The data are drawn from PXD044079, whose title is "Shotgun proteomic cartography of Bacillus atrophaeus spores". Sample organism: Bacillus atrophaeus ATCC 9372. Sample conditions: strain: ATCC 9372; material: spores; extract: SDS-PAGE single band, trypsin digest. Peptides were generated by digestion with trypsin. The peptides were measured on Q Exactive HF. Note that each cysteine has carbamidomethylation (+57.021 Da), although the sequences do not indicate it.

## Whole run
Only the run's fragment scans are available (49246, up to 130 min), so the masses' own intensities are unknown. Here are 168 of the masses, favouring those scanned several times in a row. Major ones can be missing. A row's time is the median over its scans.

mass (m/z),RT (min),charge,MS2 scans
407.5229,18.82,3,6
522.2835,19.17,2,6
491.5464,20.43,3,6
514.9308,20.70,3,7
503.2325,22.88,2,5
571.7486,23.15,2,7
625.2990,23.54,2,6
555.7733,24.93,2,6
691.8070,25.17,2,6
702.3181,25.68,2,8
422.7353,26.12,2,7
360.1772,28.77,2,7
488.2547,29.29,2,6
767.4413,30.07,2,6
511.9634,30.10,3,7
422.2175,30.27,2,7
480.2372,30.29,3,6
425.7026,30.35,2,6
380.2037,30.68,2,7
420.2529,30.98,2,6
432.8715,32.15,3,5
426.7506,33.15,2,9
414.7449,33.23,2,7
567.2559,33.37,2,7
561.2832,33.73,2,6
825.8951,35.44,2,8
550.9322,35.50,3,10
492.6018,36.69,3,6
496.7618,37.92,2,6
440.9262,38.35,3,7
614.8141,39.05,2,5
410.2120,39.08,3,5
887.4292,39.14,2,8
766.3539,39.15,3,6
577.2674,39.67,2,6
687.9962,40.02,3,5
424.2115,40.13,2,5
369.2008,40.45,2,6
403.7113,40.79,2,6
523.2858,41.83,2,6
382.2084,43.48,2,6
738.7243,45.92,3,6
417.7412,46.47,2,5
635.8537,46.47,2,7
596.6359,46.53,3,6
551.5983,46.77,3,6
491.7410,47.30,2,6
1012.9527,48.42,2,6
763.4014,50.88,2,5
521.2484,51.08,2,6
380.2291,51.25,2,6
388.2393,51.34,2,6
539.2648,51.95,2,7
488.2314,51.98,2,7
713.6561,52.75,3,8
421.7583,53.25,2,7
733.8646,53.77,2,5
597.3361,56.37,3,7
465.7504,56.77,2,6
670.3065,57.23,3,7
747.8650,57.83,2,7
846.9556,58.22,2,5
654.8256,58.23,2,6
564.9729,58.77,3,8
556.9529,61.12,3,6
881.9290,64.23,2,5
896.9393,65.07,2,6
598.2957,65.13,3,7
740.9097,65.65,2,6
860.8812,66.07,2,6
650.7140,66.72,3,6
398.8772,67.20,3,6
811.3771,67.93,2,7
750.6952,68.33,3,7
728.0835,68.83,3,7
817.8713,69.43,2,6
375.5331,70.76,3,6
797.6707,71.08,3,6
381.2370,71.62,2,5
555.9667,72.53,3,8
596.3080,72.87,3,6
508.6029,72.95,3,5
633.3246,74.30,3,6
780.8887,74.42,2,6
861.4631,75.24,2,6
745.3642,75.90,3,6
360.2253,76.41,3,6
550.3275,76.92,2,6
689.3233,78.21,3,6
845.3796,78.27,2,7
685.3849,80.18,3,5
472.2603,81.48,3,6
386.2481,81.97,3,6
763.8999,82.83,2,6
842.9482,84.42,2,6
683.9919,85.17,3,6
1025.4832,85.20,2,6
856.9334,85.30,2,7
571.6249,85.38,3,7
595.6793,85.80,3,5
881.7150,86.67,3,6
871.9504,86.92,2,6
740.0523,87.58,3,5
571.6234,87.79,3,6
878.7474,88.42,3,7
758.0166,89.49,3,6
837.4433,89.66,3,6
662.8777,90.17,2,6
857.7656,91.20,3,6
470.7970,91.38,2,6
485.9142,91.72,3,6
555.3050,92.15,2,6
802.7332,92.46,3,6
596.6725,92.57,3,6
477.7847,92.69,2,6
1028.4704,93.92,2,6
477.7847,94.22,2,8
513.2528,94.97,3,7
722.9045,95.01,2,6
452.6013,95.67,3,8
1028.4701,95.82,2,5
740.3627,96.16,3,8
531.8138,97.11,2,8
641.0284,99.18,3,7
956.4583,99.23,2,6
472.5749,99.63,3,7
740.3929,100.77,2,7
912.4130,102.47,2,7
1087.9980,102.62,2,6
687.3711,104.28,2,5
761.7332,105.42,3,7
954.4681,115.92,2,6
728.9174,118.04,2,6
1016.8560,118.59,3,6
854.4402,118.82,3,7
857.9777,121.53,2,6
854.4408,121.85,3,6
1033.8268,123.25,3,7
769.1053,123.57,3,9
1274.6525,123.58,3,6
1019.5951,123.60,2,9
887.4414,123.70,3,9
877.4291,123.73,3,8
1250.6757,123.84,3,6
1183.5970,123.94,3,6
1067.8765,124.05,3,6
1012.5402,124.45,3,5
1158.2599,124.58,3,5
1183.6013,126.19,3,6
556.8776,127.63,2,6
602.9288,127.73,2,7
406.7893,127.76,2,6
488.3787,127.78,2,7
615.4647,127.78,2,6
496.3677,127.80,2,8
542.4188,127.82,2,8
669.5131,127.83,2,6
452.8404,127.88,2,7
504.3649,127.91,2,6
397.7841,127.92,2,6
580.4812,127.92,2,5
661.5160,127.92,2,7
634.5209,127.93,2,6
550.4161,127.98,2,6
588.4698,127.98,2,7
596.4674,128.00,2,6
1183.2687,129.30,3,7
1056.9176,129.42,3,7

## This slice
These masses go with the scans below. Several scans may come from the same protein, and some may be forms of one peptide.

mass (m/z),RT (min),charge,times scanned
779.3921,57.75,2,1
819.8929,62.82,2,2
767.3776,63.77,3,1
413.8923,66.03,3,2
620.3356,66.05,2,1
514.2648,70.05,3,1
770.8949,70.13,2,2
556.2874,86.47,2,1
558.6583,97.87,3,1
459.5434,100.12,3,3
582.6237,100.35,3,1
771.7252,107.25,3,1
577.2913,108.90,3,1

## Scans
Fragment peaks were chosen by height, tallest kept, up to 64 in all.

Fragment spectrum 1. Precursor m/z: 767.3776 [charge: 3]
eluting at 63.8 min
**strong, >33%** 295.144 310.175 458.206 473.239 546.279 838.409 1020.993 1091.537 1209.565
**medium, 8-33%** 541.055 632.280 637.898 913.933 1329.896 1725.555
What each peak is: 838.41: y6; 1091.54: y9 +PGV; 546.28: y9^2; 913.93: y16^2; 1020.99: y18^2 +TI; 1209.57: b11
Best hit: MKTICVFAGSNPGVNEEYKR
Confidence in the match: 60%
Alternative assignments: another sequence or form (40%)
From: Cytokinin riboside 5'-monophosphate phosphoribohydrolase (BATR1942_15220, A0ABM5M1N2), if the peptide is right

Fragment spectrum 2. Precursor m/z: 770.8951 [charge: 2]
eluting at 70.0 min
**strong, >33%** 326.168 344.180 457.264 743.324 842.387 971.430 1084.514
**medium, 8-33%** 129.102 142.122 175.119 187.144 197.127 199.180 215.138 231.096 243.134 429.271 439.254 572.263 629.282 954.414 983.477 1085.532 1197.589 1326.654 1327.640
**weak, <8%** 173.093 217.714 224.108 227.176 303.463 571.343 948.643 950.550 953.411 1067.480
What each peak is: 175.12: y1 +R; 572.26: y4 +MHE; 629.28: y5 +G; 743.32: y6 +N; 842.39: y7 +V; 971.43: y8 +E; 1084.51: y9 +I; 1197.59: y10 +L; 1326.65: y11 +E; 215.14: b2 +LT; 344.18: b3 +E; 457.26: b4 +L; 953.41: y8-H2O; 954.41: y8-NH3; 1067.48: y9-NH3; 197.13: b2-H2O; 326.17: b3-H2O; 439.25: b4-H2O; 187.14: a2; 429.27: a4; 199.18: internal LI-CO; 227.18: internal LI; 231.10: internal TE; 243.13: internal EL
Best hit: LTELIEVNGMHER
Confidence in the match: 99%
Alternative assignments: none
From: Cytokinin riboside 5'-monophosphate phosphoribohydrolase (BATR1942_15220, A0ABM5M1N2)

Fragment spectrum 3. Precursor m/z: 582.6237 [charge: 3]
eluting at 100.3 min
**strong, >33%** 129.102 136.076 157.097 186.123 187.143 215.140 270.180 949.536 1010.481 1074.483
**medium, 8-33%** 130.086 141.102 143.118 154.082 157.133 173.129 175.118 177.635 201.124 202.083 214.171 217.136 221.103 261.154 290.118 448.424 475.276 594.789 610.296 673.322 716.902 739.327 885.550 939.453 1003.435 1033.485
What each peak is: 261.15: y3 +GGK; 1074.48: y10; 673.32: y13^2 +GTI; 157.10: b2 +VG; 270.18: b3 +L; 130.09: y1-NH3; 186.12: y2-H2O; 610.30: y6-CH4SO; 939.45: y9-CH4SO; 1010.48: y10-CH4SO; 129.10: a2; 290.12: internal MGT
Best hit: VGLMGTIADTLM[Oxidation]EHGGK
Confidence in the match: 90%
Alternative assignments: none
From: Cytokinin riboside 5'-monophosphate phosphoribohydrolase (BATR1942_15220, A0ABM5M1N2)

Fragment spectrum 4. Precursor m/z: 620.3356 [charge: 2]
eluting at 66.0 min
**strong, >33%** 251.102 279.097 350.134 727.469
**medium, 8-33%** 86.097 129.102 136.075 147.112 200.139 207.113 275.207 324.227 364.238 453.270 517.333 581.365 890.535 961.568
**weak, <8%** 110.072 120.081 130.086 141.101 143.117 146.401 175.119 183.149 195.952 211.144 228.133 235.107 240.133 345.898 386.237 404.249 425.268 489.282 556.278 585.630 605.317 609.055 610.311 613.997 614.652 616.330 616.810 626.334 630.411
What each peak is: 147.11: y1 +K; 275.21: y2 +K; 404.25: y3 +E; 517.33: y4 +L; 630.41: y5 +I; 727.47: y6 +P; 364.24: y6^2; 890.54: y7 +Y; 961.57: y8 +A; 279.10: b2 +DY; 350.13: b3 +A; 129.10: y1-H2O; 130.09: y1-NH3; 386.24: y3-H2O; 251.10: a2; 183.15: internal PI-CO; 207.11: internal YA-CO; 211.14: internal PI; 235.11: internal YA; 324.23: internal PIL; 453.27: internal PILE; 581.37: internal PILEK; 86.10: immonium L/I; 136.08: immonium Y
Best hit: DYAYPILEKK
Confidence in the match: 99%
Alternative assignments: none
From: Cytokinin riboside 5'-monophosphate phosphoribohydrolase (BATR1942_15220, A0ABM5M1N2)

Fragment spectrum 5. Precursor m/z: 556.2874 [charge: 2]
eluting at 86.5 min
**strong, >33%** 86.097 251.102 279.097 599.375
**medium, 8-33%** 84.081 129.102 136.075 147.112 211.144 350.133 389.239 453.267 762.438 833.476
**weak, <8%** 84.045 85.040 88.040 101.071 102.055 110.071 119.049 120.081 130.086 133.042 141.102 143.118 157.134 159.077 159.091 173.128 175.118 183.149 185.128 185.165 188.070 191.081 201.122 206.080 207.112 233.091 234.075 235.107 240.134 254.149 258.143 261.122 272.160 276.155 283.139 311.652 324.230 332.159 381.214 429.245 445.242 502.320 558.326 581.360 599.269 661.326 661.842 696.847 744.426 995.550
Compared with scan 4, the neutral mass is about 128.10 Da lighter. Shared peaks include that scan's b2, b3 and y1. Moved by the same mass: that scan's y3 to 276.16 (y2 here), y4 to 389.24 (y3 here), y5 to 502.32 (y4 here), y6 to 599.38 (y5 here), y7 to 762.44 (y6 here).
What each peak is: 147.11: y1 +K; 276.16: y2 +E; 389.24: y3 +L; 502.32: y4 +I; 599.38: y5 +P; 762.44: y6 +Y; 833.48: y7 +A; 279.10: b2 +DY; 350.13: b3 +A; 129.10: y1-H2O; 130.09: y1-NH3; 258.14: y2-H2O; 581.36: y5-H2O; 744.43: y6-H2O; 88.04: a1; 251.10: a2; 183.15: internal PI-CO; 207.11: internal YA-CO; 211.14: internal PI; 235.11: internal YA; 261.12: internal YP; 324.23: internal PIL; 332.16: internal AYP; 445.24: internal AYPI; 453.27: internal PILE; 84.05: immonium E-H2O; 84.08: immonium K-NH3; 86.10: immonium L/I; 102.06: immonium E; 136.08: immonium Y
Best hit: DYAYPILEK
Confidence in the match: 99%
Alternative assignments: none
From: Cytokinin riboside 5'-monophosphate phosphoribohydrolase (BATR1942_15220, A0ABM5M1N2)

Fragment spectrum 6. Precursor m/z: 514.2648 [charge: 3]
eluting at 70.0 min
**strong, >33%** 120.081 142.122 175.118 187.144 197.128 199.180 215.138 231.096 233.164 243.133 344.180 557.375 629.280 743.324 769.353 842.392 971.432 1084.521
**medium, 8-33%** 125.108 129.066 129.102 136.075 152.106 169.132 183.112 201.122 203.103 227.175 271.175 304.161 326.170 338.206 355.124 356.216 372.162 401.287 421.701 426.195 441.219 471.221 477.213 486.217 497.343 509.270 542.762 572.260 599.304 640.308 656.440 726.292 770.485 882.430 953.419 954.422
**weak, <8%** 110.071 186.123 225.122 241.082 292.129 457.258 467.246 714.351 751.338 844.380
The same neutral mass as scan 2, in a different charge state and at about the same time. Shared peaks include that scan's b3, y1, y4, y5, y6, y7, y8 and y9.
What each peak is: 175.12: y1 +R; 304.16: y2 +E; 441.22: y3 +H; 572.26: y4 +M; 629.28: y5 +G; 743.32: y6 +N; 372.16: y6^2; 842.39: y7 +V; 421.70: y7^2; 971.43: y8 +E; 486.22: y8^2; 1084.52: y9 +I; 542.76: y9^2; 599.30: y10^2 +L; 714.35: y12^2 +TE; 215.14: b2 +LT; 344.18: b3 +E; 726.29: y6-NH3; 953.42: y8-H2O; 477.21: y8-H2O^2; 197.13: b2-H2O; 326.17: b3-H2O; 187.14: a2; 199.18: internal LI-CO; 203.10: internal TE-CO; 225.12: internal EL-H2O; 227.18: internal LI; 231.10: internal TE; 243.13: internal EL; 338.21: internal ELI-H2O; 356.22: internal ELI; 110.07: immonium H
Best hit: LTELIEVNGMHER
Confidence in the match: 99%
Alternative assignments: none
From: Cytokinin riboside 5'-monophosphate phosphoribohydrolase (BATR1942_15220, A0ABM5M1N2)

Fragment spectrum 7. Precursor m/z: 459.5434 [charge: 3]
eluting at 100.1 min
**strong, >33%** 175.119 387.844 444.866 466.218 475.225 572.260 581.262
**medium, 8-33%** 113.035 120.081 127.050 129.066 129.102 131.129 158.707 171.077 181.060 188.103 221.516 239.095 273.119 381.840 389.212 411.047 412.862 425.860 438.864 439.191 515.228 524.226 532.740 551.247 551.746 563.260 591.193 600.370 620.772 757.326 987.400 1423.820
What each peak is: none made
Best hit: not identified

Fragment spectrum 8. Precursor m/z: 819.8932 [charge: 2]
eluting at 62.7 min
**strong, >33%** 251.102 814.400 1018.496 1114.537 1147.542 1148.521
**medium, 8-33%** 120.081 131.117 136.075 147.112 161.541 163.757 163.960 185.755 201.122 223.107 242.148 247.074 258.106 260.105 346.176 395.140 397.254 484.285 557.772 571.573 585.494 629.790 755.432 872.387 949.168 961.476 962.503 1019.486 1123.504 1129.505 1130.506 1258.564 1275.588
What each peak is: 147.11: y1 +K; 397.25: y3 +HL; 484.29: y4 +S; 814.40: y7 +SNE; 961.48: y8 +F; 1018.50: y9 +G; 1147.54: y10 +E; 1275.59: y11 +Q; 251.10: b2 +YS; 1129.51: y10-H2O; 1130.51: y10-NH3; 1258.56: y11-NH3; 629.79: y11-NH3^2; 346.18: b3-H2O; 223.11: a2; 201.12: internal SI; 242.15: internal IQ; 258.11: internal QE; 120.08: immonium F; 136.08: immonium Y
Best hit: YSIQEGFSNESHLK
Confidence in the match: 99%
Alternative assignments: none
From: Cytokinin riboside 5'-monophosphate phosphoribohydrolase (BATR1942_15220, A0ABM5M1N2)

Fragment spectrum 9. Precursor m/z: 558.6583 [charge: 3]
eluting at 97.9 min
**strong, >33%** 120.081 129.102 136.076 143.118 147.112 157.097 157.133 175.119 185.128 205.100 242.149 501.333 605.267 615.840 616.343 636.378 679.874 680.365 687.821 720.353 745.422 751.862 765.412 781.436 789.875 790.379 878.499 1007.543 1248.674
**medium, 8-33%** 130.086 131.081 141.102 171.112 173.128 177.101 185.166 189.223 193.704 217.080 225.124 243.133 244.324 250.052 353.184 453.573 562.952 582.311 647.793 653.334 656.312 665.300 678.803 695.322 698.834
What each peak is: 175.12: y1 +R; 636.38: y5; 765.41: y6 +E; 878.50: y7 +L; 1007.54: y8 +E; 1248.67: y10 +QL; 745.42: y12^2 +LQ; 185.13: b2 +LA; 615.84: y10-H2O^2; 616.34: y10-NH3^2; 679.87: y11-H2O^2; 680.37: y11-NH3^2; 157.13: a2; 136.08: immonium Y
Best hit: LALQQLELEGYIKR
Confidence in the match: 99%
Alternative assignments: none
From: GntR family transcriptional regulator (BATR1942_19830, A0ABM5M402)

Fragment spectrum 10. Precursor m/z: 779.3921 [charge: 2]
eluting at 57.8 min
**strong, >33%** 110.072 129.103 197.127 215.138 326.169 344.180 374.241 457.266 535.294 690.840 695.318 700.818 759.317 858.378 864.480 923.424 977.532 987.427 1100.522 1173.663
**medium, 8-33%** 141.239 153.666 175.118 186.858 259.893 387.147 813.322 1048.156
What each peak is: 175.12: y1 +R; 759.32: y6; 858.38: y7 +V; 987.43: y8 +E; 215.14: b2 +LT; 344.18: b3 +E; 457.27: b4 +L; 695.32: y6-CH4SO; 923.42: y8-CH4SO; 197.13: b2-H2O; 326.17: b3-H2O; 110.07: immonium H
Best hit: LTELIEVNGM[Oxidation]HER at M+1
Confidence in the match: 99%
Alternative assignments: none
From: Cytokinin riboside 5'-monophosphate phosphoribohydrolase (BATR1942_15220, A0ABM5M1N2)

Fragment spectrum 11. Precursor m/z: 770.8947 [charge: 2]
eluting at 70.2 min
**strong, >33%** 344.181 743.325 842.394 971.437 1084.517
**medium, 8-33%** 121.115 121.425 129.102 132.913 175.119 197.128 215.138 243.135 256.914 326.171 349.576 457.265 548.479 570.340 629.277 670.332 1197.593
The same precursor as scan 2 and at about the same time. Shared peaks include scan 2's b4, y1, y5, y6, y7, y8, y9 and y10.
What each peak is: 175.12: y1 +R; 629.28: y5; 743.33: y6 +N; 842.39: y7 +V; 971.44: y8 +E; 1084.52: y9 +I; 1197.59: y10 +L; 215.14: b2 +LT; 344.18: b3 +E; 457.27: b4 +L; 197.13: b2-H2O; 326.17: b3-H2O; 243.14: internal EL
Best hit: LTELIEVNGMHER
Confidence in the match: 99%
Alternative assignments: none
From: Cytokinin riboside 5'-monophosphate phosphoribohydrolase (BATR1942_15220, A0ABM5M1N2)

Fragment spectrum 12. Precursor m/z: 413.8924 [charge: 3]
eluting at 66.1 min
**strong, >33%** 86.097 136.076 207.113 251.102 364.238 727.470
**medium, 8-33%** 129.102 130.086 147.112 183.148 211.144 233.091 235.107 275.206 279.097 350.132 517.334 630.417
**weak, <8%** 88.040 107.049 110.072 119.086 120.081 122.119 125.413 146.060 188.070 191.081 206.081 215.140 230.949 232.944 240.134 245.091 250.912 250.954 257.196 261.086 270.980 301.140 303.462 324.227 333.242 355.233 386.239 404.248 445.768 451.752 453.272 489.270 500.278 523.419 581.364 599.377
Same neutral mass as scan 4, in a different charge state and at about the same time. Shared peaks include scan 4's b3, y1, y2, y3, y4, y5, y6 and y6^2.
What each peak is: 147.11: y1 +K; 275.21: y2 +K; 404.25: y3 +E; 517.33: y4 +L; 630.42: y5 +I; 727.47: y6 +P; 364.24: y6^2; 445.77: y7^2 +Y; 279.10: b2 +DY; 350.13: b3 +A; 129.10: y1-H2O; 130.09: y1-NH3; 257.20: y2-H2O; 386.24: y3-H2O; 355.23: y6-H2O^2; 261.09: b2-H2O; 88.04: a1; 251.10: a2; 183.15: internal PI-CO; 207.11: internal YA-CO; 211.14: internal PI; 235.11: internal YA; 324.23: internal PIL; 453.27: internal PILE; 581.36: internal PILEK; 86.10: immonium L/I; 136.08: immonium Y
Best hit: DYAYPILEKK
Confidence in the match: 99%
Alternative assignments: none
From: Cytokinin riboside 5'-monophosphate phosphoribohydrolase (BATR1942_15220, A0ABM5M1N2)

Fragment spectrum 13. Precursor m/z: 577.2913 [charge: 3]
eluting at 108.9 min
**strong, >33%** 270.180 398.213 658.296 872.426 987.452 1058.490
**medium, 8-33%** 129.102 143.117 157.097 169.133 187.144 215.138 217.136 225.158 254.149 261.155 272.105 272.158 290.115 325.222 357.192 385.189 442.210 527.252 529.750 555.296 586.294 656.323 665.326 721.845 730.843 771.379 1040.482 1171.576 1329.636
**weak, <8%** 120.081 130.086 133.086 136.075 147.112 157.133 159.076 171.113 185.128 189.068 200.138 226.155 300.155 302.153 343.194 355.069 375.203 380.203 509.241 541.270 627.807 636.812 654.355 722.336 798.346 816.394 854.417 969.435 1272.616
Relative to scan 3, the neutral mass is about 16.00 Da lighter. Recurring here: that scan's b2, b3 and y3. Moved by the same mass, divided by the ion's charge: scan 3's y10 to 1058.49, y13^2 to 665.33.
What each peak is: 147.11: y1 +K; 261.16: y3 +GG; 398.21: y4 +H; 527.25: y5 +E; 658.30: y6 +M; 771.38: y7 +L; 872.43: y8 +T; 987.45: y9 +D; 1058.49: y10 +A; 529.75: y10^2; 1171.58: y11 +I; 586.29: y11^2; 1272.62: y12 +T; 636.81: y12^2; 1329.64: y13 +G; 665.33: y13^2; 730.84: y14^2 +M; 157.10: b2 +VG; 270.18: b3 +L; 130.09: y1-NH3; 380.20: y4-H2O; 509.24: y5-H2O; 854.42: y8-H2O; 969.44: y9-H2O; 1040.48: y10-H2O; 627.81: y12-H2O^2; 656.32: y13-H2O^2; 721.85: y14-H2O^2; 722.34: y14-NH3^2; 541.27: b6-H2O; 654.36: b7-H2O; 129.10: a2; 143.12: internal GL-CO; 157.13: internal IA-CO; 159.08: internal GT; 171.11: internal GL; 185.13: internal IA; 187.14: internal TI-CO; 189.07: internal MG; 215.14: internal TI; 254.15: internal GTI-H2O; 272.11: internal MGT-H2O; 272.16: internal GTI; 290.12: internal MGT; 300.16: internal IAD; 302.15: internal GLM; 343.19: internal GTIA
Best hit: VGLMGTIADTLMEHGGK
Confidence in the match: 99%
Alternative assignments: none
From: Cytokinin riboside 5'-monophosphate phosphoribohydrolase (BATR1942_15220, A0ABM5M1N2)

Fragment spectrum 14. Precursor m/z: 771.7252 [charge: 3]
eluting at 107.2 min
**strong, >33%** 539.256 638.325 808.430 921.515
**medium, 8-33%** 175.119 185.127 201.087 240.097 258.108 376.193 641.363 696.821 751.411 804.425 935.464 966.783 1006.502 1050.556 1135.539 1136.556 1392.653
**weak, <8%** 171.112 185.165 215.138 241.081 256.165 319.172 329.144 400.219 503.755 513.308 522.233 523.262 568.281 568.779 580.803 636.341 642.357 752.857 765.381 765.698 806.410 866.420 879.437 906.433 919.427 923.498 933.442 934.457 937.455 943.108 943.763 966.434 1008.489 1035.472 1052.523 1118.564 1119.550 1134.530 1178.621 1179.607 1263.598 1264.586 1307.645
What each peak is: 175.12: y1 +R; 319.17: y3 +GS; 376.19: y4 +G; 539.26: y5 +Y; 638.33: y6 +V; 751.41: y7 +L; 808.43: y8 +G; 921.52: y9 +I; 1050.56: y10 +E; 1178.62: y11 +Q; 1307.65: y12 +E; 400.22: b4; 513.31: b5 +L; 641.36: b7 +GA; 804.43: b8 +Y; 935.46: b9 +M; 1006.50: b10 +A; 503.76: b10^2; 1135.54: b11 +E; 568.28: b11^2; 1263.60: b12 +Q; 1392.65: b13 +E; 696.82: b13^2; 522.23: y5-NH3; 580.80: y11-H2O^2; 879.44: b17-NH3^2; 171.11: internal LG; 201.09: internal AE; 240.10: internal EQ-H2O; 258.11: internal EQ; 329.14: internal AEQ; 568.78: b11^2 13C
Best hit: KAAELGAYMAEQEIGLVYGGSR
Confidence in the match: 99%
Alternative assignments: none
From: Cytokinin riboside 5'-monophosphate phosphoribohydrolase (BATR1942_15220, A0ABM5M1N2)

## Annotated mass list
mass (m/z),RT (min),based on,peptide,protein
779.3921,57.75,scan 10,LTELIEVNGM[Oxidation]HER at M+1,Cytokinin riboside 5'-monophosphate phosphoribohydrolase (A0ABM5M1N2)
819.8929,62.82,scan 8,YSIQEGFSNESHLK,Cytokinin riboside 5'-monophosphate phosphoribohydrolase (A0ABM5M1N2)
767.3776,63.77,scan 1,MKTICVFAGSNPGVNEEYKR (uncertain),"Cytokinin riboside 5'-monophosphate phosphoribohydrolase (A0ABM5M1N2), if the peptide is right"
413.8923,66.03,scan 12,DYAYPILEKK,Cytokinin riboside 5'-monophosphate phosphoribohydrolase (A0ABM5M1N2)
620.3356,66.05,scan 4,DYAYPILEKK,Cytokinin riboside 5'-monophosphate phosphoribohydrolase (A0ABM5M1N2)
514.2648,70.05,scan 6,LTELIEVNGMHER,Cytokinin riboside 5'-monophosphate phosphoribohydrolase (A0ABM5M1N2)
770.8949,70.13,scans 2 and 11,LTELIEVNGMHER,Cytokinin riboside 5'-monophosphate phosphoribohydrolase (A0ABM5M1N2)
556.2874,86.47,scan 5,DYAYPILEK,Cytokinin riboside 5'-monophosphate phosphoribohydrolase (A0ABM5M1N2)
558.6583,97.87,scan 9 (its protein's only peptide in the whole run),LALQQLELEGYIKR,GntR family transcriptional regulator (A0ABM5M402) (rests on one peptide)
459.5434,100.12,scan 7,unknown,-
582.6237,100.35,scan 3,VGLMGTIADTLM[Oxidation]EHGGK,Cytokinin riboside 5'-monophosphate phosphoribohydrolase (A0ABM5M1N2)
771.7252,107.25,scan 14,KAAELGAYMAEQEIGLVYGGSR,Cytokinin riboside 5'-monophosphate phosphoribohydrolase (A0ABM5M1N2)
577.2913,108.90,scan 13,VGLMGTIADTLMEHGGK,Cytokinin riboside 5'-monophosphate phosphoribohydrolase (A0ABM5M1N2)

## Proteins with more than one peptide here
- Scans 2, 3, 4, 5, 6, 8, 10, 11, 12, 13 and 14: 6 peptides of Cytokinin riboside 5'-monophosphate phosphoribohydrolase (BATR1942_15220, A0ABM5M1N2). These scans cover residues 21-59, 78-90, 148-161 and 178-187 of its 191 residues. Scan 1 may belong here too.